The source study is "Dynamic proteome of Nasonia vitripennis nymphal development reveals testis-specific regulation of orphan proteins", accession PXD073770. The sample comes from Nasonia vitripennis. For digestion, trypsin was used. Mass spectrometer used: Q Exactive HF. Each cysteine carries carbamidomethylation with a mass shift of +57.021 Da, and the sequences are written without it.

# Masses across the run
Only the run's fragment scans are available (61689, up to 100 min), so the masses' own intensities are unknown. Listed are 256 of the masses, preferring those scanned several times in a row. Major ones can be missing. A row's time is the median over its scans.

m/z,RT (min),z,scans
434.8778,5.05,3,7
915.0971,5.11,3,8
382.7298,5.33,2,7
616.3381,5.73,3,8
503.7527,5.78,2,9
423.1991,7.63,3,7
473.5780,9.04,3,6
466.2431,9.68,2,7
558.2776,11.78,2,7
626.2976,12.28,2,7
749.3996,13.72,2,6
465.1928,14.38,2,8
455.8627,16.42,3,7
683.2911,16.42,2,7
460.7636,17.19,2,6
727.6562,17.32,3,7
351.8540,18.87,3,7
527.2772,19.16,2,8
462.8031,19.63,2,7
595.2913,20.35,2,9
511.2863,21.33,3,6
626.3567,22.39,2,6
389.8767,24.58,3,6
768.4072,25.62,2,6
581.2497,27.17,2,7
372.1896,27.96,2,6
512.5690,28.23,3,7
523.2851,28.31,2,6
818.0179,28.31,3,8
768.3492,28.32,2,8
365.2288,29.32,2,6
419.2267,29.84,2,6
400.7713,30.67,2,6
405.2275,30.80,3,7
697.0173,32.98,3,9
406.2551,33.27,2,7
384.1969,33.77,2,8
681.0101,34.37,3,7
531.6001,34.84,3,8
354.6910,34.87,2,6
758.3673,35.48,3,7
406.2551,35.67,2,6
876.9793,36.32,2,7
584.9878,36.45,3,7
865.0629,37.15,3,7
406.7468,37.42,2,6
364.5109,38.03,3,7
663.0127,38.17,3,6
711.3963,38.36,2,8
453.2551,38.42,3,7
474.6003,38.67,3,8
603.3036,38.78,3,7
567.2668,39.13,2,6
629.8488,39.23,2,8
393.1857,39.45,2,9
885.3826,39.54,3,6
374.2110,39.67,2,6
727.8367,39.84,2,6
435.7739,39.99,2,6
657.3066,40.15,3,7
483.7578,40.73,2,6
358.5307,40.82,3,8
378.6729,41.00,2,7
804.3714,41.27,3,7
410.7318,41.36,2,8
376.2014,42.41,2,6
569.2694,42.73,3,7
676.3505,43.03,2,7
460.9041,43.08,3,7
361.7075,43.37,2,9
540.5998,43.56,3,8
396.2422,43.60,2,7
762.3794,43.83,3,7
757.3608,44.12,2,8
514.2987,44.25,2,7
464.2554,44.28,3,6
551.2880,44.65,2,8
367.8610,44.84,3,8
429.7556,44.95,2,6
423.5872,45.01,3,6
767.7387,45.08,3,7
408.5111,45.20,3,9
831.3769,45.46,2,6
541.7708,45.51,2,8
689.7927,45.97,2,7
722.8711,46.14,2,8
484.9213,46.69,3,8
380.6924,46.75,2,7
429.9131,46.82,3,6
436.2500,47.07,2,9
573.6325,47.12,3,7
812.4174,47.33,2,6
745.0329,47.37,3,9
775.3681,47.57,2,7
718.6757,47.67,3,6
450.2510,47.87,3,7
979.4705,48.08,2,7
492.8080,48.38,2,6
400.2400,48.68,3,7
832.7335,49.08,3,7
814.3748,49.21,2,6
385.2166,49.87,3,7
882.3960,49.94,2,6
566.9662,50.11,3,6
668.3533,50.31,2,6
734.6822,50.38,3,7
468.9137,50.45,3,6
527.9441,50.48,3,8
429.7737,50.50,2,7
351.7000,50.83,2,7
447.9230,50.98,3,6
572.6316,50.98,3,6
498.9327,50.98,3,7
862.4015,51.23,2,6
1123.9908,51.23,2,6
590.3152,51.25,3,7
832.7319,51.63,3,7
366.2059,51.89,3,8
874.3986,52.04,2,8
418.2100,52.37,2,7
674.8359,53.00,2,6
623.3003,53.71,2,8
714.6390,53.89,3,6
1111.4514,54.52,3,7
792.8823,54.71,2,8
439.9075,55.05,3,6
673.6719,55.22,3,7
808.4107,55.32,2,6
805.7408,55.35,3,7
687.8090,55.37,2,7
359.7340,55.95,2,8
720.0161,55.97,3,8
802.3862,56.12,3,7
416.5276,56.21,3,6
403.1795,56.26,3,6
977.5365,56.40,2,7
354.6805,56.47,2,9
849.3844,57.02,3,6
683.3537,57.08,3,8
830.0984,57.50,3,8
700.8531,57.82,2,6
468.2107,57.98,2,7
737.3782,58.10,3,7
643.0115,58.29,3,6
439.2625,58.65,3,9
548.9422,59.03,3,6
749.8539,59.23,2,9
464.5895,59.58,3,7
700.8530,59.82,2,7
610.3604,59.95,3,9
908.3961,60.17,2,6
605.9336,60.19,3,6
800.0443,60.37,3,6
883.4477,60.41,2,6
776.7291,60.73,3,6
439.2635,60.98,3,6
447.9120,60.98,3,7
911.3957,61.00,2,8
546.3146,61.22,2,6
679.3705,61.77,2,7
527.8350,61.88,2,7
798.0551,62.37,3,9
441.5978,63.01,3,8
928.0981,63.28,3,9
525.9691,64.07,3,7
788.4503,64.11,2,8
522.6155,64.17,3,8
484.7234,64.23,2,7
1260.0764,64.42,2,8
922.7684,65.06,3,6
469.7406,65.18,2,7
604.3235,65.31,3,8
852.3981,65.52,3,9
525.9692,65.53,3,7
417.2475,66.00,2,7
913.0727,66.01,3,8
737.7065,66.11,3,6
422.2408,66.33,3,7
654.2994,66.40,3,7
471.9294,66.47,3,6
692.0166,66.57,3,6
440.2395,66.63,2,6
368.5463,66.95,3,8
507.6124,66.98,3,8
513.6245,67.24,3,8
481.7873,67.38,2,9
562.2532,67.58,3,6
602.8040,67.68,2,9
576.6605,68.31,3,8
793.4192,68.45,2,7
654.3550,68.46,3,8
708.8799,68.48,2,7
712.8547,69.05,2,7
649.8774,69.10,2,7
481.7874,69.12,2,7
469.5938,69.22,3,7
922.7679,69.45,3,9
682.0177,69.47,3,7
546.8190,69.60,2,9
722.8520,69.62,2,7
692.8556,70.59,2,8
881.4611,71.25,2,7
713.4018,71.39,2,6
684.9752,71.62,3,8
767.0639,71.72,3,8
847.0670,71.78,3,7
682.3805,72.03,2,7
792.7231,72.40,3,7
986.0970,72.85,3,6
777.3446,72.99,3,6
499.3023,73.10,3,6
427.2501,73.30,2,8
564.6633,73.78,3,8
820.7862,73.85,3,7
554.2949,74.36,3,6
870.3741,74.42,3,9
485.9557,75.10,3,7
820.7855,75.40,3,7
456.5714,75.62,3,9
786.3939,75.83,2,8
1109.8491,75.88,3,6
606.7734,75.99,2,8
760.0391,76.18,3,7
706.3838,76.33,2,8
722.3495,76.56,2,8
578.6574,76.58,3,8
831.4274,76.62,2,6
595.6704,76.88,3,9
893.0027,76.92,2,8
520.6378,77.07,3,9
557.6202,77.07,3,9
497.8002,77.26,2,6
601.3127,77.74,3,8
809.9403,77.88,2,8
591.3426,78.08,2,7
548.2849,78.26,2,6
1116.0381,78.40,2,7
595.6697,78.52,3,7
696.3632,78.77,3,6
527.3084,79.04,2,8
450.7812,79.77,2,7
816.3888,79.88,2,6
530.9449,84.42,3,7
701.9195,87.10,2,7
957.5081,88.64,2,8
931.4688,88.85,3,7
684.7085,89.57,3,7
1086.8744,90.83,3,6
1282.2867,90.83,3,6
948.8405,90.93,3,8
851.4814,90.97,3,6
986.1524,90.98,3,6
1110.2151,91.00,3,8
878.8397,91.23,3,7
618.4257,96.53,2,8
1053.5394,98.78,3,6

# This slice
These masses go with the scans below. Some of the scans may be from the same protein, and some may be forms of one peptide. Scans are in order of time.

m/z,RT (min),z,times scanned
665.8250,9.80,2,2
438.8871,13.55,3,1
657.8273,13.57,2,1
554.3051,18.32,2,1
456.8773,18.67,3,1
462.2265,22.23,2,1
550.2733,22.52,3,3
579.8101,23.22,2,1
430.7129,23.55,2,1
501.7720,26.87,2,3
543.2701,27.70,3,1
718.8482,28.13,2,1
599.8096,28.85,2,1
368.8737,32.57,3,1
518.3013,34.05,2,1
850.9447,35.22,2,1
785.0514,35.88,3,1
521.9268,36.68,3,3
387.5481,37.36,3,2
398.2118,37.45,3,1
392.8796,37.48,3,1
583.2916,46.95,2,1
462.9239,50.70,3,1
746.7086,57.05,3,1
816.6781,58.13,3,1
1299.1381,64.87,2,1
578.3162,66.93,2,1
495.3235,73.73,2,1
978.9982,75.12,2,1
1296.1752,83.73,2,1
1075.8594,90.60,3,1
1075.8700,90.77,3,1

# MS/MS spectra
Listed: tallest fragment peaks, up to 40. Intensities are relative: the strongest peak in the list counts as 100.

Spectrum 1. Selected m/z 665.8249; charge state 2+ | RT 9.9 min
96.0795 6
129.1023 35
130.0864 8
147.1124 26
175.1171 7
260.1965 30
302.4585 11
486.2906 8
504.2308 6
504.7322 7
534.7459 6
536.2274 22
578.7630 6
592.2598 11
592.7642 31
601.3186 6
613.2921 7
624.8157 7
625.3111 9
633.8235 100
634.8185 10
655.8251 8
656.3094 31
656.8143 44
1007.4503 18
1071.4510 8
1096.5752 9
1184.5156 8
Marked peaks:
ion	m/z
y1 +K	147.1124
y2 +I	260.1965
y4 +PE	486.2906
y9	1096.5752
b9	1071.4510
b9(2+)	536.2274
b10(2+) +I	592.7642
y1-18	129.1023
y1-17	130.0864
b9-64	1007.4503
p-64(2+)	633.8235
p-18(2+)	656.8143
Assignment: SM(ox)SEHRTPEIK
Match probability: 90%
Other candidates: none
Protein: Stress-induced-phosphoprotein 1 (100119701, A0A7M7G5E0)

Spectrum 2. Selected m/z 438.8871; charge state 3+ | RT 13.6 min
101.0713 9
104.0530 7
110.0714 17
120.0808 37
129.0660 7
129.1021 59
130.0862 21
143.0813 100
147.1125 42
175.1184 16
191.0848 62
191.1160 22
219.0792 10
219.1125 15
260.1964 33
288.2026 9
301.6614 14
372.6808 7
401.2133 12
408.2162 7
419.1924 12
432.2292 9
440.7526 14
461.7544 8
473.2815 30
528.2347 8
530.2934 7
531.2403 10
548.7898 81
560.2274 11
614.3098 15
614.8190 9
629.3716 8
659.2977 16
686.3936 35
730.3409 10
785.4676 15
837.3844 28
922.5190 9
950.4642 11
Compared with scan 1, the neutral mass is about 16.00 Da lighter. The peaks in common include scan 1's y1 and y2. Moved by the same mass, divided by the ion's charge: that scan's b9(2+) to 528.2347.
Marked peaks:
ion	m/z
y1 +K	147.1125
y2 +I	260.1964
y7(2+)	440.7526
y9(2+) +SE	548.7898
y10(2+) +M	614.3098
b2 +SM	219.0792
b9(2+)	528.2347
y1-18	129.1021
y1-17	130.0862
a2	191.0848
imm M	104.0530
imm H	110.0714
Assignment: SMSEHRTPEIK
Match probability: 99%
Other candidates: none
Protein: Stress-induced-phosphoprotein 1 (100119701, A0A7M7G5E0)
Likely interfering peptide: AGQHHVGGVNAIR (3+, m/z 439.24): b2 129.0660, y1 175.1184, y2 288.2026, y4 473.2815, b5 531.2403, y6 629.3716, y7 686.3936, y9 922.5190

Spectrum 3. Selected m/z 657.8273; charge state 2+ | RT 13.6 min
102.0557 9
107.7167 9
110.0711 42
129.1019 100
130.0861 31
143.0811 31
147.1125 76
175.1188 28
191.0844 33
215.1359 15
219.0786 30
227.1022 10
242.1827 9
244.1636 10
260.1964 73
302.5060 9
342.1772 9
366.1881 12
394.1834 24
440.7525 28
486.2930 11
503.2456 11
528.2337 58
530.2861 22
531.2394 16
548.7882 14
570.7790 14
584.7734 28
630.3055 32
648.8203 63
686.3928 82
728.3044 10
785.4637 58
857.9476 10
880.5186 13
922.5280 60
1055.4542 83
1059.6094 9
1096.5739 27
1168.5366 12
The same neutral mass as scan 2, in a different charge state and at about the same time. The peaks in common include that scan's b2, b9(2+), y1, y2, y7(2+) and y9(2+).
Marked peaks:
ion	m/z
y1 +K	147.1125
y2 +I	260.1964
y4 +PE	486.2930
y7(2+) +HRT	440.7525
y9 +SE	1096.5739
y9(2+)	548.7882
b2 +SM	219.0786
b6	728.3044
b9 +TPE	1055.4542
b9(2+)	528.2337
b10 +I	1168.5366
b10(2+)	584.7734
y1-18	129.1019
y1-17	130.0861
a2	191.0844
p-18(2+)	648.8203
int. PE	227.1022
imm E	102.0557
imm H	110.0711
Assignment: SMSEHRTPEIK
Match probability: 99%
Other candidates: none
Protein: Stress-induced-phosphoprotein 1 (100119701, A0A7M7G5E0)
Likely interfering peptide: AGQHHVGGVNAIR (2+, m/z 658.35): y1 175.1188, b4 394.1834, b5 531.2394, b6 630.3055, y7 686.3928, y8 785.4637

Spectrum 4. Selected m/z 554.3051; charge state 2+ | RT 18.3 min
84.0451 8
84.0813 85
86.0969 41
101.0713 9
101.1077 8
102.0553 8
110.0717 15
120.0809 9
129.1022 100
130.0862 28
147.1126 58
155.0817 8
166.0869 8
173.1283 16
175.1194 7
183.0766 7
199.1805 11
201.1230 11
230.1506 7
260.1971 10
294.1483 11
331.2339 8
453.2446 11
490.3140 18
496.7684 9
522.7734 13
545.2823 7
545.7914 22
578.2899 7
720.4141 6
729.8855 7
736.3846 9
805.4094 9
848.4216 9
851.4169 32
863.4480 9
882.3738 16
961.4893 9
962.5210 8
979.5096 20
Marked peaks:
ion	m/z
y1 +K	147.1126
y2 +L	260.1971
y3 +A	331.2339
y6 +FEE	736.3846
y7 +D	851.4169
y8 +K	979.5096
b7	848.4216
b8 +L	961.4893
y1-18	129.1022
y1-17	130.0862
a1	101.1077
p-17(2+)	545.7914
imm E-18	84.0451
imm K-17	84.0813
imm L/I	86.0969
imm E	102.0553
imm F	120.0809
Assignment: KKDFEEALK
Match probability: 99%
Other candidates: none
Protein: Stress-induced-phosphoprotein 1 (100119701, A0A7M7G5E0)

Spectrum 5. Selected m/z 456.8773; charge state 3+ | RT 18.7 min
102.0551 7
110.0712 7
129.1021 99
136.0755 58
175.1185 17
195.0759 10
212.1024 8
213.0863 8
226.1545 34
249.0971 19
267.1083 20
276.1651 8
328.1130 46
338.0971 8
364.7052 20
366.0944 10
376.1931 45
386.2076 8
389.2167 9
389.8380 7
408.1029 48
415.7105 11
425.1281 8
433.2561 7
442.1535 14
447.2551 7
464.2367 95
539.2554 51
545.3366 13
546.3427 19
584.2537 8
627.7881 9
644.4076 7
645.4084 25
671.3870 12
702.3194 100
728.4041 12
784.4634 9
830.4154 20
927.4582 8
Marked peaks:
ion	m/z
y1 +R	175.1185
y3 +SN	376.1931
y4 +Y	539.2554
y5 +Y	702.3194
y6 +K	830.4154
y6(2+)	415.7105
y7 +P	927.4582
y7(2+)	464.2367
y10(2+) +PDD	627.7881
b2 +NP	212.1024
b4 +DD	442.1535
b2-17	195.0759
b4-17	425.1281
int. PD	213.0863
int. PK	226.1545
int. PDD	328.1130
int. PKY	389.2167
imm Y	136.0755
Assignment: NPDDPKYYSNR
Match probability: 99%
Other candidates: none
Protein: Stress-induced-phosphoprotein 1 (100119701, A0A7M7G5E0)

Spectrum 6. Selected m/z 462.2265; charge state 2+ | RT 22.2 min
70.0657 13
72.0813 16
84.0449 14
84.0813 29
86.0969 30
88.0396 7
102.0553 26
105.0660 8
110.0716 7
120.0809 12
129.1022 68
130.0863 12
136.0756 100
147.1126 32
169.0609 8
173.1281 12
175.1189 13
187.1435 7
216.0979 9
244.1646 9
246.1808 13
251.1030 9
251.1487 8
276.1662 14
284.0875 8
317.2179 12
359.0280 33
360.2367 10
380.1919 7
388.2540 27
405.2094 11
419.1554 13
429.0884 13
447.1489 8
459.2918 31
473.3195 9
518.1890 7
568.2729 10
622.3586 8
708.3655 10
Marked peaks:
ion	m/z
y1 +K	147.1126
y2 +V	246.1808
y3 +A	317.2179
y4 +A	388.2540
y5 +A	459.2918
y6 +Y	622.3586
y1-18	129.1022
y1-17	130.0863
b2-18	169.0609
b3-18	284.0875
b4-18	447.1489
b5-18	518.1890
a1	102.0553
imm V	72.0813
imm E-18	84.0449
imm K-17	84.0813
imm D	88.0396
imm Y	136.0756
Assignment: EGDYAAAVK
Match probability: 99%
Other candidates: none
Protein: Stress-induced-phosphoprotein 1 (100119701, A0A7M7G5E0)

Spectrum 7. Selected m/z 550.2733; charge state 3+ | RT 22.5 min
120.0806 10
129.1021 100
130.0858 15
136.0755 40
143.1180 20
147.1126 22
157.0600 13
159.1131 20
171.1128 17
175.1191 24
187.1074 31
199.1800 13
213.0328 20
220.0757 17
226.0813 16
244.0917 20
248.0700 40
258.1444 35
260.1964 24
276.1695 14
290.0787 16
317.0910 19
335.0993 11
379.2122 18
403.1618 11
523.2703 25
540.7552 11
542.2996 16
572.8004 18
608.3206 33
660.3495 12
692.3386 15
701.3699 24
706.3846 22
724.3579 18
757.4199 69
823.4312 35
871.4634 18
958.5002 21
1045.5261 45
Marked peaks:
ion	m/z
y1 +K	147.1126
y6	757.4199
y6(2+)	379.2122
y7 +N	871.4634
y8 +S	958.5002
y9 +S	1045.5261
y9(2+)	523.2703
y10(2+) +V	572.8004
y11(2+) +A	608.3206
y13(2+) +SV	701.3699
b2 +SC	248.0700
b3 +S	335.0993
y1-18	129.1021
y1-17	130.0858
b3-18	317.0910
a2	220.0757
int. VA-28	143.1180
int. SV-28	159.1131
int. VA	171.1128
int. SV	187.1074
int. SVA	258.1444
Assignment: SCSVAVSSNPEEVRK
Match probability: 90%
Other candidates: none
Protein: Stress-induced-phosphoprotein 1 (100119701, A0A7M7G5E0)

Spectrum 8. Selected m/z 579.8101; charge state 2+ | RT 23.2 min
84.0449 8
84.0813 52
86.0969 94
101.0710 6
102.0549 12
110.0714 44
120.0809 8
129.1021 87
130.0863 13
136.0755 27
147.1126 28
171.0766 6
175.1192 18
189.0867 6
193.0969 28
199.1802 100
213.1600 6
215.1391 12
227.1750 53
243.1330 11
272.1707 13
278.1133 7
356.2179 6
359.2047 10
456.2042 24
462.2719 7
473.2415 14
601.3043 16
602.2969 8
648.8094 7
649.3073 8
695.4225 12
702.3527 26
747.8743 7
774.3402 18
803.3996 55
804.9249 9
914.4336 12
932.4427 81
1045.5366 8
Marked peaks:
ion	m/z
y1 +R	175.1192
y2 +P	272.1707
y3 +S	359.2047
y4 +N	473.2415
y5 +Q	601.3043
y6 +T	702.3527
y7 +T	803.3996
y8 +E	932.4427
b2 +LL	227.1750
b3 +E	356.2179
y8-18	914.4336
a2	199.1802
int. LE-28	215.1391
int. LE	243.1330
imm E-18	84.0449
imm L/I	86.0969
imm Q	101.0710
imm E	102.0549
Assignment: LLETTQNSPR
Match probability: 99%
Other candidates: none
Protein: E3 ubiquitin-protein ligase (A0A7M7LRT0)

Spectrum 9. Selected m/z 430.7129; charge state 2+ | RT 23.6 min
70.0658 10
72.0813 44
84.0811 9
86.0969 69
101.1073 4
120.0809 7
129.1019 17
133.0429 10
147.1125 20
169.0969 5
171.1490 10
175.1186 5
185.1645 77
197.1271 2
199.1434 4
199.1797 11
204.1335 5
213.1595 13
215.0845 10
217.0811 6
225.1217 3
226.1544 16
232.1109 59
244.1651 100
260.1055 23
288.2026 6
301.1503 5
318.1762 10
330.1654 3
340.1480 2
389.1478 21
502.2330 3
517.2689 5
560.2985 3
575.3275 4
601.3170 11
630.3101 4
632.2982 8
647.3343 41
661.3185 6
Marked peaks:
ion	m/z
y1 +K	147.1125
y2 +P	244.1651
y5 +EID	601.3170
b2 +CV	260.1055
b3 +E	389.1478
b4 +I	502.2330
y1-18	129.1019
y2-18	226.1544
a1	133.0429
a2	232.1109
imm P	70.0658
imm V	72.0813
imm K-17	84.0811
imm L/I	86.0969
imm K	101.1073
Assignment: CVEIDPK
Match probability: 99%
Other candidates: none
Protein: Stress-induced-phosphoprotein 1 (100119701, A0A7M7G5E0)

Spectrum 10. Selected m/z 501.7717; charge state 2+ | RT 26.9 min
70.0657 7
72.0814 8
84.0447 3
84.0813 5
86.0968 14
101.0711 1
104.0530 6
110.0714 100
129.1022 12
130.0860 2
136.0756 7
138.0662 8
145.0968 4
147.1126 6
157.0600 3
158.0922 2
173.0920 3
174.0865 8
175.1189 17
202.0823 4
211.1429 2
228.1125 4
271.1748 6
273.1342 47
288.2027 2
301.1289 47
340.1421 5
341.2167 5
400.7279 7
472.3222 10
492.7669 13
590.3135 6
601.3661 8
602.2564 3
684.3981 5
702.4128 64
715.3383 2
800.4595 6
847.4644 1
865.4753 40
Marked peaks:
ion	m/z
y1 +R	175.1189
y2 +L	288.2027
y4 +AI	472.3222
y5 +E	601.3661
y6 +T	702.4128
y7 +Y	865.4753
b2 +HY	301.1289
b5 +TEA	602.2564
b6 +I	715.3383
y1-17	158.0922
y2-17	271.1748
y6-18	684.3981
y7-18	847.4644
a2	273.1342
p-18(2+)	492.7669
imm E-18	84.0447
imm L/I	86.0968
imm H	110.0714
imm Y	136.0756
Assignment: HYTEAILR
Match probability: 99%
Other candidates: none
Protein: Stress-induced-phosphoprotein 1 (100119701, A0A7M7G5E0)

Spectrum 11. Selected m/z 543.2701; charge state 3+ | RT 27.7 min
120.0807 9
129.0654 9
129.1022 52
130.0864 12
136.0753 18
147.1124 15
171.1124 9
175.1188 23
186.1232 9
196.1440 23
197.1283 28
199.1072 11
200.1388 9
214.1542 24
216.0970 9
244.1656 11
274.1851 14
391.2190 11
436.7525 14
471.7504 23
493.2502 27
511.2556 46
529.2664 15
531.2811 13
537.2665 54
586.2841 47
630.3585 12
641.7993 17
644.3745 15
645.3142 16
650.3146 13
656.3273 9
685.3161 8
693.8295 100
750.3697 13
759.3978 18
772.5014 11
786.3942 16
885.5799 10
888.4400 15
Marked peaks:
ion	m/z
y1 +R	175.1188
y7	786.3942
y8(2+) +R	471.7504
y9(2+) +D	529.2664
y10(2+) +N	586.2841
y11(2+) +Q	650.3146
y12(2+) +S	693.8295
y13(2+) +L	750.3697
y11-17(2+)	641.7993
y12-17(2+)	685.3161
a2	214.1542
p-18(3+)	537.2665
int. SQ	216.0970
Assignment: QLSQNDRPPSICGR
Match probability: 99%
Other candidates: none
Protein: E3 ubiquitin-protein ligase (A0A7M7LRT0)

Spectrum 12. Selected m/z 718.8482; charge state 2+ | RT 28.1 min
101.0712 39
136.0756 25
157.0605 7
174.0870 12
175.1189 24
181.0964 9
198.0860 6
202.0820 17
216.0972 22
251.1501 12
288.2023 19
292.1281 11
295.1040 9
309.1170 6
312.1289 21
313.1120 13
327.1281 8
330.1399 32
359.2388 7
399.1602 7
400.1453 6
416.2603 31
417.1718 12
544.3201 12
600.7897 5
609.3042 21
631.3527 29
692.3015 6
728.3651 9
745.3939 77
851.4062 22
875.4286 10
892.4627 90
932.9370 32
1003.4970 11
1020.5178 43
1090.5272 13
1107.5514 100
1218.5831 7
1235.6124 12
Marked peaks:
ion	m/z
y1 +R	175.1189
y2 +L	288.2023
y3 +A	359.2388
y4 +G	416.2603
y5 +Q	544.3201
y6 +S	631.3527
y7 +N	745.3939
y8 +F	892.4627
y9 +Q	1020.5178
y10 +S	1107.5514
y11 +Q	1235.6124
b2 +NS	202.0820
b3 +Q	330.1399
b4 +S	417.1718
b6 +QF	692.3015
y7-17	728.3651
y8-17	875.4286
y9-17	1003.4970
y10-17	1090.5272
y11-17	1218.5831
y11-18(2+)	609.3042
b3-18	312.1289
b3-17	313.1120
b4-18	399.1602
b4-17	400.1453
a2	174.0870
int. SQ-18	198.0860
int. SQ	216.0972
imm Q	101.0712
Assignment: NSQSQFNSQGALR
Match probability: 99%
Other candidates: none
Protein: Stress-induced-phosphoprotein 1 (100119701, A0A7M7G5E0)

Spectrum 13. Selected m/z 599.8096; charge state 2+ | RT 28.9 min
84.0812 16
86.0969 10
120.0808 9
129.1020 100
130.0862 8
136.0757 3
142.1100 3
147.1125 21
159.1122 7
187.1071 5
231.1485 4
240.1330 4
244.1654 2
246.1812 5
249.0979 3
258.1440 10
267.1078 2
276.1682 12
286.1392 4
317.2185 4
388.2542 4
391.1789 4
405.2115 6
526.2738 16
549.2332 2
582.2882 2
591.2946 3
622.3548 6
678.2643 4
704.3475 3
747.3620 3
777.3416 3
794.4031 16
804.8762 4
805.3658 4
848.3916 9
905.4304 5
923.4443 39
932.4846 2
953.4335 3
Relative to scan 6, this peptide measures about 275.17 Da heavier. The peaks in common include that scan's y1, y2, y3, y4 and y6.
Marked peaks:
ion	m/z
y1 +K	147.1125
y2 +V	246.1812
y3 +A	317.2185
y4 +A	388.2542
y6 +YA	622.3548
y8 +GD	794.4031
y9 +E	923.4443
y10(2+) +K	526.2738
b2 +FK	276.1682
b3 +E	405.2115
b9	953.4335
y1-18	129.1020
y1-17	130.0862
y9-18	905.4304
p-17(2+)	591.2946
int. KE-18	240.1330
int. KE	258.1440
imm K-17	84.0812
imm F	120.0808
imm Y	136.0757
Assignment: FKEGDYAAAVK
Match probability: 99%
Other candidates: none
Protein: Stress-induced-phosphoprotein 1 (100119701, A0A7M7G5E0)

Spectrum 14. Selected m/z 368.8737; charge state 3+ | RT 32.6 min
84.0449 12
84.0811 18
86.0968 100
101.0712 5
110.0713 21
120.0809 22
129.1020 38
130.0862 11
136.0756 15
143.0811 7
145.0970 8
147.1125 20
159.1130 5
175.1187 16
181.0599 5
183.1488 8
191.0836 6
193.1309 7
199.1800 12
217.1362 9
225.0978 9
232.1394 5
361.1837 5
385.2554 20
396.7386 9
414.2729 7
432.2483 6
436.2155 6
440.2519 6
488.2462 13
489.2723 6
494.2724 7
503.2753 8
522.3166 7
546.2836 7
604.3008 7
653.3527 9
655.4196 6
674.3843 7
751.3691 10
Marked peaks:
ion	m/z
y1 +K	147.1125
y5	546.2836
y6 +K	674.3843
y9(2+) +SML	503.2753
y1-18	129.1020
y1-17	130.0862
y9-18(2+)	494.2724
a2	159.1130
imm K-17	84.0811
imm L/I	86.0968
Assignment: VSMLKDLGNK
Match probability: 90%
Other candidates: none
Protein: Stress-induced-phosphoprotein 1 (100119701, A0A7M7G5E0)

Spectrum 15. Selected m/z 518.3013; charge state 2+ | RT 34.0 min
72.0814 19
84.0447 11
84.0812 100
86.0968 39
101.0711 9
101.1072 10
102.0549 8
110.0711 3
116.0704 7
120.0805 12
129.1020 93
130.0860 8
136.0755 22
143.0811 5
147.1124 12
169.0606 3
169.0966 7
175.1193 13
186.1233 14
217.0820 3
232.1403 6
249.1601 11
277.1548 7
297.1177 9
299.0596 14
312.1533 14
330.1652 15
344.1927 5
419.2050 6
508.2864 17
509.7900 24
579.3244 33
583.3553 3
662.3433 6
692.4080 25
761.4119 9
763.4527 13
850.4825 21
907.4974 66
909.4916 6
Marked peaks:
ion	m/z
y1 +R	175.1193
y2 +G	232.1403
y4 +YL	508.2864
y5 +A	579.3244
y6 +L	692.4080
y7 +A	763.4527
y8 +S	850.4825
y9 +G	907.4974
b2 +KG	186.1233
b4 +SA	344.1927
b2-17	169.0966
a1	101.1072
p-17(2+)	509.7900
int. YL-28	249.1601
int. YL	277.1548
imm K-17	84.0812
imm L/I	86.0968
imm Y	136.0755
Assignment: KGSALAYLGR
Match probability: 99%
Other candidates: none
Protein: Stress-induced-phosphoprotein 1 (100119701, A0A7M7G5E0)

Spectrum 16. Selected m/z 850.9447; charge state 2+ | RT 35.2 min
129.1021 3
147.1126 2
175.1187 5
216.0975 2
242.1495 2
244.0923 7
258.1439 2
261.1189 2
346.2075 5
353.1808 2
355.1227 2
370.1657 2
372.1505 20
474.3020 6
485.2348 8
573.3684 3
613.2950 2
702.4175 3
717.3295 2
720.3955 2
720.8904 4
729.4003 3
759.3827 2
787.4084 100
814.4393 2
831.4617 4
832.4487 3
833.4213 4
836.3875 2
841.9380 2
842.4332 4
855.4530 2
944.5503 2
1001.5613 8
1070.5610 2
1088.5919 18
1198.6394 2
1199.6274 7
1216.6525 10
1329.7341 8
Marked peaks:
ion	m/z
y1 +K	147.1126
y3 +AQ	346.2075
y4 +K	474.3020
y5 +V	573.3684
y6 +E	702.4175
y7 +E	831.4617
y9 +GL	1001.5613
y10 +S	1088.5919
y11 +Q	1216.6525
y12 +L	1329.7341
y13(2+) +Q	729.4003
b2 +NE	244.0923
b3 +Q	372.1505
b4 +L	485.2348
b5 +Q	613.2950
y1-18	129.1021
y2-17	258.1439
y11-18	1198.6394
y11-17	1199.6274
y13-18(2+)	720.3955
y13-17(2+)	720.8904
b3-17	355.1227
a2	216.0975
p-18(2+)	841.9380
p-17(2+)	842.4332
int. QL	242.1495
Assignment: NEQLQSGLEEVKAQK
Match probability: 99%
Other candidates: none
Protein: Stress-induced-phosphoprotein 1 (100119701, A0A7M7G5E0)

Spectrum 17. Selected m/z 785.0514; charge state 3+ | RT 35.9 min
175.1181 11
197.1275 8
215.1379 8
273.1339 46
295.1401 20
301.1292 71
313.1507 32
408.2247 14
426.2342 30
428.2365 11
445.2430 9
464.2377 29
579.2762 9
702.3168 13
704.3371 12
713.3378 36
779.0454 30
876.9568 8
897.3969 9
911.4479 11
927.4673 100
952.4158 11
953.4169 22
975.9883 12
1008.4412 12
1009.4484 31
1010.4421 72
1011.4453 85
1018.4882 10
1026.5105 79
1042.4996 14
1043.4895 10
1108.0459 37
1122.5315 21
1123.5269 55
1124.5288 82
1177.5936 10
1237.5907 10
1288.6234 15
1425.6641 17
Marked peaks:
ion	m/z
y1 +R	175.1181
y5	702.3168
y7 +PK	927.4673
y7(2+)	464.2377
y8 +D	1042.4996
y9(2+) +D	579.2762
y15(2+)	911.4479
y16(2+) +E	975.9883
y17(2+) +T	1026.5105
y18(2+) +Y	1108.0459
b2 +HY	301.1292
b12	1425.6641
b12(2+)	713.3378
b10-18	1177.5936
b12-18(2+)	704.3371
a2	273.1339
p-17(3+)	779.0454
Assignment: HYTEAILRNPDDPKYYSNR as its M+1 isotope
Match probability: 99%
Other candidates: none
Protein: Stress-induced-phosphoprotein 1 (100119701, A0A7M7G5E0)

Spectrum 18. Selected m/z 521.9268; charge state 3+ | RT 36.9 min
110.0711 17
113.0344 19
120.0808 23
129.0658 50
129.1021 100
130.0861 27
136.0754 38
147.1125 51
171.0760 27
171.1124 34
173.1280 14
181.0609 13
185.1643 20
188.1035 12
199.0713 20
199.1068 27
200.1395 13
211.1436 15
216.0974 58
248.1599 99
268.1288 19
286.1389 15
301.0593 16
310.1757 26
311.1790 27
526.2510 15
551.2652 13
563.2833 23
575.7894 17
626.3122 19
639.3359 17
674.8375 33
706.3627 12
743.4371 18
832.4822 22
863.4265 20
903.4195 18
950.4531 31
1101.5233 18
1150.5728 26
Marked peaks:
ion	m/z
y1 +K	147.1125
y2 +T	248.1599
y4 +YD	526.2510
y5 +L	639.3359
y7 +SH	863.4265
y8 +S	950.4531
y10 +SL	1150.5728
y10(2+)	575.7894
y11(2+) +T	626.3122
y12(2+) +P	674.8375
b2 +TN	216.0974
y1-18	129.1021
y1-17	130.0861
b2-17	199.0713
a2	188.1035
int. PT-28	171.1124
int. PT	199.1068
int. PTS-18	268.1288
int. PTS	286.1389
imm H	110.0711
imm Y	136.0754
Assignment: TNPTSLSSHLYDTK
Match probability: 99%
Other candidates: none
Protein: Stress-induced-phosphoprotein 1 (100119701, A0A7M7G5E0)

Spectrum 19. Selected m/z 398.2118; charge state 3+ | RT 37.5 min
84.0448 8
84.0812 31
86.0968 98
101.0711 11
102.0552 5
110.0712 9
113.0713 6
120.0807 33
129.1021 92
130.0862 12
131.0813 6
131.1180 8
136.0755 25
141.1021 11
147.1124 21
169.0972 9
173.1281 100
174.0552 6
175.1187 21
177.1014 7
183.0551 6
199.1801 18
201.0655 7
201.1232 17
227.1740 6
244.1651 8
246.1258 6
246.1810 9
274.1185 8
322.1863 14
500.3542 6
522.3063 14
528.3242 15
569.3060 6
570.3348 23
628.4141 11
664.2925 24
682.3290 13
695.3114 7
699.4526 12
Marked peaks:
ion	m/z
y1 +K	147.1124
y5	664.2925
b2 +TV	201.1232
y1-18	129.1021
y1-17	130.0862
a2	173.1281
imm K-17	84.0812
imm L/I	86.0968
Assignment: TVSLKPDW(diox)SK
Match probability: 35%
Other candidates: none
Protein: Stress-induced-phosphoprotein 1 (100119701, A0A7M7G5E0), if the peptide is right

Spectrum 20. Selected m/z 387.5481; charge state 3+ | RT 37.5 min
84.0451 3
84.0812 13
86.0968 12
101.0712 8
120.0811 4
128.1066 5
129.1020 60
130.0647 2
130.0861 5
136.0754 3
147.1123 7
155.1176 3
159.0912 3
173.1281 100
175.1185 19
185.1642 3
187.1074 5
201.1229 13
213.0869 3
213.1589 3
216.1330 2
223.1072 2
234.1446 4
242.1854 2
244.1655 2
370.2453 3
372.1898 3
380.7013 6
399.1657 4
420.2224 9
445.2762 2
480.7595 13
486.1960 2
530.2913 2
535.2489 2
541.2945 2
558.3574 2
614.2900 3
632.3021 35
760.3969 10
Marked peaks:
ion	m/z
y1 +K	147.1123
y2 +S	234.1446
y3 +W	420.2224
y4 +D	535.2489
y5 +P	632.3021
y6 +K	760.3969
y6(2+)	380.7013
y8(2+) +SL	480.7595
y9(2+) +V	530.2913
b2 +TV	201.1229
y1-18	129.1020
y1-17	130.0861
y2-18	216.1330
y5-18	614.2900
y6-17(2+)	372.1898
a2	173.1281
int. VS	187.1074
int. PD	213.0869
int. LK	242.1854
int. PDW	399.1657
int. PDWS	486.1960
imm K-17	84.0812
imm L/I	86.0968
imm W	159.0912
Assignment: TVSLKPDWSK
Match probability: 99%
Other candidates: none
Protein: Stress-induced-phosphoprotein 1 (100119701, A0A7M7G5E0)

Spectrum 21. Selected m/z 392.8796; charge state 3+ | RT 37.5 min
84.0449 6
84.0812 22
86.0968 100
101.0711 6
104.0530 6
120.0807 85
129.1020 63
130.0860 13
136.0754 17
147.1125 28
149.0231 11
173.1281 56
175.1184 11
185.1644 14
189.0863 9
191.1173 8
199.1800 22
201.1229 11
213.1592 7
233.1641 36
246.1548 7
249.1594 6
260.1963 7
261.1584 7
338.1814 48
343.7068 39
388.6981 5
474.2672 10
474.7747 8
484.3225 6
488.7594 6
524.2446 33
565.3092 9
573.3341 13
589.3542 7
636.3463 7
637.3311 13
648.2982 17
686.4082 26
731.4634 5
Marked peaks:
ion	m/z
y1 +K	147.1125
y5	648.2982
y6(2+) +K	388.6981
y8(2+) +SL	488.7594
b2 +TV	201.1229
y1-18	129.1020
y1-17	130.0860
a2	173.1281
imm K-17	84.0812
imm L/I	86.0968
Assignment: TVSLKPDW(ox)SK
Match probability: 35%
Other candidates: none
Protein: Stress-induced-phosphoprotein 1 (100119701, A0A7M7G5E0), if the peptide is right

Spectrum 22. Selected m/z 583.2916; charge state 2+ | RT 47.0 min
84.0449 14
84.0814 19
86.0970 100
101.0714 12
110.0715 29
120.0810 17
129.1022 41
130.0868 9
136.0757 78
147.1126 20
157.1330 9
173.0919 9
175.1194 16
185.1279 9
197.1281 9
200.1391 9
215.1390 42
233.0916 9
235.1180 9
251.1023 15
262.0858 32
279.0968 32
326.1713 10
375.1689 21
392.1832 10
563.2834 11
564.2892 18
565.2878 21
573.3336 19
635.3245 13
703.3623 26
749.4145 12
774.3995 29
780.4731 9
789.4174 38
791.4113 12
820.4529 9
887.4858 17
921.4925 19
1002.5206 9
Marked peaks:
ion	m/z
y1 +K	147.1126
y6	703.3623
y7 +A	774.3995
y8 +L	887.4858
y9 +D	1002.5206
b2 +YD	279.0968
b3 +L	392.1832
y1-18	129.1022
y1-17	130.0868
a2	251.1023
int. LA-28	157.1330
int. LA	185.1279
imm E-18	84.0449
imm K-17	84.0814
imm L/I	86.0970
imm Q	101.0714
imm Y	136.0757
Assignment: YDLALQDAEK
Match probability: 99%
Other candidates: none
Protein: Stress-induced-phosphoprotein 1 (100119701, A0A7M7G5E0)

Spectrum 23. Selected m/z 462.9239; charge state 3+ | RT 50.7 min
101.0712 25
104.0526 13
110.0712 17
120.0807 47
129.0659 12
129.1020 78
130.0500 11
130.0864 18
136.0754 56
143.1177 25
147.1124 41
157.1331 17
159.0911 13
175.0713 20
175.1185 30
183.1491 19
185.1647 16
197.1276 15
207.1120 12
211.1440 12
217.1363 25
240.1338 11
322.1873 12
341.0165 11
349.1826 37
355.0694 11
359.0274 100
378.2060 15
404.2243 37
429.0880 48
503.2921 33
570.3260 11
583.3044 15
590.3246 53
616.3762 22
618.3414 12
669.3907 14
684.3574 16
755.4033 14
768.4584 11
Marked peaks:
ion	m/z
y1 +R	175.1185
y3 +SS	349.1826
y6 +GAL	590.3246
b6	684.3574
Assignment: DTEKPLLGALSSR
Match probability: 90%
Other candidates: none
Protein: E3 ubiquitin-protein ligase (A0A7M7LRT0)
Likely interfering peptide: VKLNDVVIVSAAR (3+, m/z 461.95): y4 404.2243, y5 503.2921, b5 570.3260, y6 616.3762, b6 669.3907, b7 768.4584

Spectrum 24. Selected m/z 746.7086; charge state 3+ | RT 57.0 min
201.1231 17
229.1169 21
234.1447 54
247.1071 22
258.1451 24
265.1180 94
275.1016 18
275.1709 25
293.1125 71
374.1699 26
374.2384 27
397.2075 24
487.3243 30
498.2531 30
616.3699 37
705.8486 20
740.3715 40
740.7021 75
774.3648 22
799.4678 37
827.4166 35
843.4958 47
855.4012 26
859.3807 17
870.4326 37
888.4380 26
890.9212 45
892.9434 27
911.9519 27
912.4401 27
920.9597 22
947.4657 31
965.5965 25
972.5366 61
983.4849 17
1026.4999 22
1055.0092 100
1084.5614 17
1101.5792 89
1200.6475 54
Marked peaks:
ion	m/z
y2 +SK	234.1447
y3 +Y	397.2075
y4 +T	498.2531
y7 +SIE	827.4166
y14(2+)	855.4012
y15(2+) +A	890.9212
y16(2+) +L	947.4657
y18(2+) +SA	1026.4999
y19(2+) +G	1055.0092
b13(2+)	705.8486
b16(2+) +SIE	870.4326
b17(2+) +T	920.9597
b17-18(2+)	911.9519
b17-17(2+)	912.4401
p-17(3+)	740.7021
int. SI	201.1231
int. TY-18	247.1071
int. TY	265.1180
Assignment: KGSALAYLGRYDDSIETYSK as its M+1 isotope
Match probability: 99%
Other candidates: none
Protein: Stress-induced-phosphoprotein 1 (100119701, A0A7M7G5E0)

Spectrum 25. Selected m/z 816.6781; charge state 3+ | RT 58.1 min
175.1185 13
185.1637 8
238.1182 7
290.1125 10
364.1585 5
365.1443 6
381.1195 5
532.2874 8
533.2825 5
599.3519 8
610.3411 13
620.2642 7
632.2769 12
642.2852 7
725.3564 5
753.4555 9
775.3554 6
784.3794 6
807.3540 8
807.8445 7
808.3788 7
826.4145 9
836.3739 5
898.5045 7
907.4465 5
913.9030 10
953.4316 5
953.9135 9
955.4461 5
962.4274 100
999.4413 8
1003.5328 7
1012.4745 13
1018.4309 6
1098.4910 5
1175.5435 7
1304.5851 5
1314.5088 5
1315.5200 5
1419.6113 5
Marked peaks:
ion	m/z
y1 +R	175.1185
y5	610.3411
y7 +TD	826.4145
y9 +GE	1012.4745
y10 +Y	1175.5435
y11 +E	1304.5851
y12 +D	1419.6113
y15(2+) +PYF	913.9030
y16(2+) +P	962.4274
b4	365.1443
y16-17(2+)	953.9135
b3-18	290.1125
int. YGC	381.1195
Assignment: GSYGCPPYFDEYGETDQGLHR
Match probability: 99%
Other candidates: none
Protein: E3 ubiquitin-protein ligase (A0A7M7LRT0)

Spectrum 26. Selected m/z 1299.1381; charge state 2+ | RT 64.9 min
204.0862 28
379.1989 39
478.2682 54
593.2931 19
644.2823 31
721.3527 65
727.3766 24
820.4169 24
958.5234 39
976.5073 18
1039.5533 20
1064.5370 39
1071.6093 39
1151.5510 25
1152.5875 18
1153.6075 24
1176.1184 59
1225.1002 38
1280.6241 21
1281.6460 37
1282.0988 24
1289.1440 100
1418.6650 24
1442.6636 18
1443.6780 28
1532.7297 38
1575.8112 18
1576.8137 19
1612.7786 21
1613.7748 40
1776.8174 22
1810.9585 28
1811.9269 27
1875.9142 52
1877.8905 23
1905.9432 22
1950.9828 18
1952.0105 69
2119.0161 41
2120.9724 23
Marked peaks:
ion	m/z
y3 +MTK	379.1989
y4 +V	478.2682
y5 +D	593.2931
y7 +GA	721.3527
y8 +V	820.4169
y10 +PF	1064.5370
y15	1575.8112
b13	1418.6650
b14 +N	1532.7297
b16 +PF	1776.8174
b17 +V	1875.9142
b20 +GAD	2119.0161
y15 13C	1576.8137
Assignment: NSQSQFNSQGALRNPFVGADVMTK as its M+1 isotope
Match probability: 90%
Other candidates: none
Protein: Stress-induced-phosphoprotein 1 (100119701, A0A7M7G5E0)

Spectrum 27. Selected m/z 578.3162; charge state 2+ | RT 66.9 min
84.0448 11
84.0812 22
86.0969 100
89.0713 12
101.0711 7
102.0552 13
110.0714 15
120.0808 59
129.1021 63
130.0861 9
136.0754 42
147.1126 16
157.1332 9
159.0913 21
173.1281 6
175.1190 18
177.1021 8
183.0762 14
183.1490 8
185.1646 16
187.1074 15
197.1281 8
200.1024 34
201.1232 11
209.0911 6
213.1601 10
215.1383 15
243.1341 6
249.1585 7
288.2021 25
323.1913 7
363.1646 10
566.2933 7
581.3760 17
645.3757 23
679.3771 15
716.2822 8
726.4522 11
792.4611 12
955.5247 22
Marked peaks:
ion	m/z
y1 +R	175.1190
y2 +L	288.2021
y4 +YD	566.2933
y5 +L	679.3771
y6 +I	792.4611
y7 +Y	955.5247
b2 +AQ	200.1024
b3 +Y	363.1646
b2-17	183.0762
imm Q-17	84.0448
imm L/I	86.0969
imm Q	101.0711
imm Y	136.0754
Assignment: AQYILYDLR as its M+1 isotope
Match probability: 99%
Other candidates: none
Protein: E3 ubiquitin-protein ligase (A0A7M7LRT0)

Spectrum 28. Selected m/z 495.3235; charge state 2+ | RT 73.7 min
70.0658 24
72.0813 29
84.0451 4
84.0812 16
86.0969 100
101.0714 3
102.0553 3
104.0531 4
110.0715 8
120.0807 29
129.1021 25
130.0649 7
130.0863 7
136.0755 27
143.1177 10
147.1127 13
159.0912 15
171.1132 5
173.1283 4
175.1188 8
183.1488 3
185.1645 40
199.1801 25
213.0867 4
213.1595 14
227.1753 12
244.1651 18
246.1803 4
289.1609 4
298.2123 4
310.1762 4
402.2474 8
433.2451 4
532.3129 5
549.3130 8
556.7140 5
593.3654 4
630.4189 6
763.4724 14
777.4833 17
Marked peaks:
ion	m/z
y1 +K	147.1127
y2 +V	246.1803
y6	630.4189
y7 +F	777.4833
b2 +LV	213.1595
b5 +FTA	532.3129
y1-18	129.1021
y1-17	130.0863
a2	185.1645
int. FTAL	433.2451
imm V	72.0813
imm K-17	84.0812
imm L/I	86.0969
imm F	120.0807
Assignment: LVFTALVVK
Match probability: 80%
Other candidates: none
Protein: E3 ubiquitin-protein ligase (A0A7M7LRT0), if the peptide is right

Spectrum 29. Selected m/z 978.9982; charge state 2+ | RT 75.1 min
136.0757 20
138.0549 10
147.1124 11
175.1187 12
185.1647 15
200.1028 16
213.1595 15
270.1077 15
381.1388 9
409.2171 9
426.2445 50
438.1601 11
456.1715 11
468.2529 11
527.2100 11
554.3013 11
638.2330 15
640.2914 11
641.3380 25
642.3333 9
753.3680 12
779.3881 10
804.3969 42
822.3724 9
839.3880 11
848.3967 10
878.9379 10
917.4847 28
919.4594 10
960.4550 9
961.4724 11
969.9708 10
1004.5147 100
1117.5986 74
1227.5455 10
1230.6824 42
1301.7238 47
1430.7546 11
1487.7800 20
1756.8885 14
Marked peaks:
ion	m/z
y1 +R	175.1187
y4 +PGP	426.2445
y5 +Q	554.3013
y6 +S	641.3380
y7 +Y	804.3969
y8 +L	917.4847
y9 +S	1004.5147
y10 +L	1117.5986
y11 +L	1230.6824
y12 +A	1301.7238
y13 +E	1430.7546
y14 +G	1487.7800
y17 +GPD	1756.8885
y17(2+)	878.9379
b2 +AQ	200.1028
b9	839.3880
y4-17	409.2171
b7-17	638.2330
b9-17	822.3724
p-17(2+)	969.9708
int. GPD	270.1077
imm Y	136.0757
Assignment: AQGPDGEALLSLYSQPGPR as its M+1 isotope
Match probability: 99%
Other candidates: none
Protein: E3 ubiquitin-protein ligase (A0A7M7LRT0)

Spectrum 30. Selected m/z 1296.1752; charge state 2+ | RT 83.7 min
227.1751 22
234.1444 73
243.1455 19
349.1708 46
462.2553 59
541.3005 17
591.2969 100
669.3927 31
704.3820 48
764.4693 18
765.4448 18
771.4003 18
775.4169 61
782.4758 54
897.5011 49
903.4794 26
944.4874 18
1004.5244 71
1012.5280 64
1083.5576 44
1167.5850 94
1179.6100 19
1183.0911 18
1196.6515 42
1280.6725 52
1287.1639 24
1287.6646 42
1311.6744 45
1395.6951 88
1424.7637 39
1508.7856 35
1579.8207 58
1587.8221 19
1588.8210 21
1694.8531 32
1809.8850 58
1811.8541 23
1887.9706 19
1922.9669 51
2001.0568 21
Marked peaks:
ion	m/z
y2 +SK	234.1444
y3 +D	349.1708
y4 +I	462.2553
y5 +E	591.2969
y6 +I	704.3820
y7 +A	775.4169
y8 +Q	903.4794
y9 +T	1004.5244
y10 +Y	1167.5850
y11 +I	1280.6725
y12 +D	1395.6951
y13 +I	1508.7856
y14 +A	1579.8207
y15 +D	1694.8531
y16 +D	1809.8850
y17 +L	1922.9669
y21(2+)	1183.0911
b2 +LL	227.1751
b5 +AEN	541.3005
b6 +K	669.3927
b7 +L	782.4758
b8 +D	897.5011
b9 +D	1012.5280
b10 +A	1083.5576
b11 +I	1196.6515
b12 +D	1311.6744
b13 +I	1424.7637
b14 +Y	1587.8221
b17 +TQA	1887.9706
b17(2+)	944.4874
b18 +I	2001.0568
b21(2+) +EID	1179.6100
b7-18	764.4693
b7-17	765.4448
p-18(2+)	1287.1639
p-17(2+)	1287.6646
int. NK	243.1455
b14 13C	1588.8210
Assignment: LLAENKLDDAIDIYTQAIEIDSK
Match probability: 99%
Other candidates: none
Protein: Stress-induced-phosphoprotein 1 (100119701, A0A7M7G5E0)

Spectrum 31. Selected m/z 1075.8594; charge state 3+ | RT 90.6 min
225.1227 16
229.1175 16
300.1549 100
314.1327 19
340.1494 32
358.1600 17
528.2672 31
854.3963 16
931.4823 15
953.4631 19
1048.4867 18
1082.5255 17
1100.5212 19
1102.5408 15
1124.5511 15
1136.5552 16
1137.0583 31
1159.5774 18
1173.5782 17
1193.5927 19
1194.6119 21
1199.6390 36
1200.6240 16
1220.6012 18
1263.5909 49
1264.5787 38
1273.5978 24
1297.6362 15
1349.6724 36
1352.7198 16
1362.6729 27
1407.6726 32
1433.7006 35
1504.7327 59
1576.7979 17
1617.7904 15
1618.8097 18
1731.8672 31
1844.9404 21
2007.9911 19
Marked peaks:
ion	m/z
y7	953.4631
y8 +F	1100.5212
y9 +Y	1263.5909
y10 +V	1362.6729
y11 +A	1433.7006
y12 +A	1504.7327
y13 +I	1617.7904
y14 +N	1731.8672
y15 +L	1844.9404
y16 +Y	2007.9911
y18(2+) +TY	1136.5552
y22(2+)	1349.6724
b3 +AVE	300.1549
b5 +ID	528.2672
y8-18	1082.5255
int. VE	229.1175
int. DPT	314.1327
int. EID-18	340.1494
int. EID	358.1600
y18(2+) 13C	1137.0583
Assignment: AVEIDPTDITYYLNIAAVYFEQKEYEK
Match probability: 90%
Other candidates: none
Protein: Stress-induced-phosphoprotein 1 (100119701, A0A7M7G5E0)

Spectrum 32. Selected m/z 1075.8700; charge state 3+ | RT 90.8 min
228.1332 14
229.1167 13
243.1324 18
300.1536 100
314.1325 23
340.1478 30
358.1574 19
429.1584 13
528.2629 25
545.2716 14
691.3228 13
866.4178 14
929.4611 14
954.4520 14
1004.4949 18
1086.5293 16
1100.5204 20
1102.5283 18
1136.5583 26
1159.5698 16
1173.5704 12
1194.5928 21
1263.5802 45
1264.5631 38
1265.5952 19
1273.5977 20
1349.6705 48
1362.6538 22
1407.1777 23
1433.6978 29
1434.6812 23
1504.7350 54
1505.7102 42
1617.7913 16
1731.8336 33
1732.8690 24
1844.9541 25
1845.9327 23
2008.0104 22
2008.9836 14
Same precursor as scan 31 and at about the same time. Recurring here: that scan's y11, y12, y13, y14, y15, y16, y18(2+) and y22(2+).
Marked peaks:
ion	m/z
y8	1100.5204
y9 +Y	1263.5802
y10 +V	1362.6538
y11 +A	1433.6978
y12 +A	1504.7350
y13 +I	1617.7913
y14 +N	1731.8336
y14(2+)	866.4178
y15 +L	1844.9541
y16 +Y	2008.0104
y16(2+)	1004.4949
y18(2+) +TY	1136.5583
y22(2+)	1349.6705
y23(2+) +D	1407.1777
b3 +AVE	300.1536
b5 +ID	528.2629
b17-18	1845.9327
int. LN	228.1332
int. VE	229.1167
int. EI	243.1324
int. DPT	314.1325
int. EID-18	340.1478
int. EID	358.1574
int. DPTD	429.1584
int. PTDITY	691.3228
Assignment: AVEIDPTDITYYLNIAAVYFEQKEYEK
Match probability: 99%
Other candidates: none
Protein: Stress-induced-phosphoprotein 1 (100119701, A0A7M7G5E0)

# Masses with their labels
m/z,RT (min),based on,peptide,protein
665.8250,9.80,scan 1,SM(ox)SEHRTPEIK,Stress-induced-phosphoprotein 1 (A0A7M7G5E0)
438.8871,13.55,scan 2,SMSEHRTPEIK,Stress-induced-phosphoprotein 1 (A0A7M7G5E0)
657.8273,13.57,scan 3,SMSEHRTPEIK,Stress-induced-phosphoprotein 1 (A0A7M7G5E0)
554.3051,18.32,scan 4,KKDFEEALK,Stress-induced-phosphoprotein 1 (A0A7M7G5E0)
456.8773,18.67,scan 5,NPDDPKYYSNR,Stress-induced-phosphoprotein 1 (A0A7M7G5E0)
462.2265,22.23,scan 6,EGDYAAAVK,Stress-induced-phosphoprotein 1 (A0A7M7G5E0)
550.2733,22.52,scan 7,SCSVAVSSNPEEVRK,Stress-induced-phosphoprotein 1 (A0A7M7G5E0)
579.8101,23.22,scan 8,LLETTQNSPR,E3 ubiquitin-protein ligase (A0A7M7LRT0)
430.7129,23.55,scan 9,CVEIDPK,Stress-induced-phosphoprotein 1 (A0A7M7G5E0)
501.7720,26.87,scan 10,HYTEAILR,Stress-induced-phosphoprotein 1 (A0A7M7G5E0)
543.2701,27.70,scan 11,QLSQNDRPPSICGR,E3 ubiquitin-protein ligase (A0A7M7LRT0)
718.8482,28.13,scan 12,NSQSQFNSQGALR,Stress-induced-phosphoprotein 1 (A0A7M7G5E0)
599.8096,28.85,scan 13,FKEGDYAAAVK,Stress-induced-phosphoprotein 1 (A0A7M7G5E0)
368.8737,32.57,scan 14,VSMLKDLGNK,Stress-induced-phosphoprotein 1 (A0A7M7G5E0)
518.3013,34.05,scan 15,KGSALAYLGR,Stress-induced-phosphoprotein 1 (A0A7M7G5E0)
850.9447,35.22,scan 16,NEQLQSGLEEVKAQK,Stress-induced-phosphoprotein 1 (A0A7M7G5E0)
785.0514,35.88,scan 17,HYTEAILRNPDDPKYYSNR as its M+1 isotope,Stress-induced-phosphoprotein 1 (A0A7M7G5E0)
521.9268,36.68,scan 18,TNPTSLSSHLYDTK,Stress-induced-phosphoprotein 1 (A0A7M7G5E0)
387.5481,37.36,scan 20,TVSLKPDWSK,Stress-induced-phosphoprotein 1 (A0A7M7G5E0)
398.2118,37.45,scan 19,TVSLKPDW(diox)SK (only a guess),"Stress-induced-phosphoprotein 1 (A0A7M7G5E0), if the peptide is right"
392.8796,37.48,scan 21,TVSLKPDW(ox)SK (only a guess),"Stress-induced-phosphoprotein 1 (A0A7M7G5E0), if the peptide is right"
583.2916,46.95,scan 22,YDLALQDAEK,Stress-induced-phosphoprotein 1 (A0A7M7G5E0)
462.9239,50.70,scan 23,DTEKPLLGALSSR,E3 ubiquitin-protein ligase (A0A7M7LRT0)
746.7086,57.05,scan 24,KGSALAYLGRYDDSIETYSK as its M+1 isotope,Stress-induced-phosphoprotein 1 (A0A7M7G5E0)
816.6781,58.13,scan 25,GSYGCPPYFDEYGETDQGLHR,E3 ubiquitin-protein ligase (A0A7M7LRT0)
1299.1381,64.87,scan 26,NSQSQFNSQGALRNPFVGADVMTK as its M+1 isotope,Stress-induced-phosphoprotein 1 (A0A7M7G5E0)
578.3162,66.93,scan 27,AQYILYDLR as its M+1 isotope,E3 ubiquitin-protein ligase (A0A7M7LRT0)
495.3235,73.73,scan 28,LVFTALVVK (uncertain),"E3 ubiquitin-protein ligase (A0A7M7LRT0), if the peptide is right"
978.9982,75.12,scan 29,AQGPDGEALLSLYSQPGPR as its M+1 isotope,E3 ubiquitin-protein ligase (A0A7M7LRT0)
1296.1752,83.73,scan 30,LLAENKLDDAIDIYTQAIEIDSK,Stress-induced-phosphoprotein 1 (A0A7M7G5E0)
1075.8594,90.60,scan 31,AVEIDPTDITYYLNIAAVYFEQKEYEK,Stress-induced-phosphoprotein 1 (A0A7M7G5E0)
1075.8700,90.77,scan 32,AVEIDPTDITYYLNIAAVYFEQKEYEK,Stress-induced-phosphoprotein 1 (A0A7M7G5E0)

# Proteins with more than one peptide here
- Scans 1, 2, 3, 4, 5, 6, 7, 9, 10, 12, 13, 14, 15, 16, 17, 18, 20, 22, 24, 26, 30, 31 and 32: 20 peptides of Stress-induced-phosphoprotein 1 (100119701, A0A7M7G5E0). These scans cover residues 4-36, 54-73, 78-97, 105-143, 168-181, 247-255, 260-286, 335-345, 380-409, 429-435 and 479-493 of its 549 residues. Scans 19 and 21 may belong here too.
- Scans 8, 11, 23, 25, 27 and 29: 6 peptides of E3 ubiquitin-protein ligase (A0A7M7LRT0). These scans cover residues 103-116, 493-501, 972-981, 1325-1343, 1396-1408 and 1751-1771 of its 1815 residues. Scan 28 may belong here too.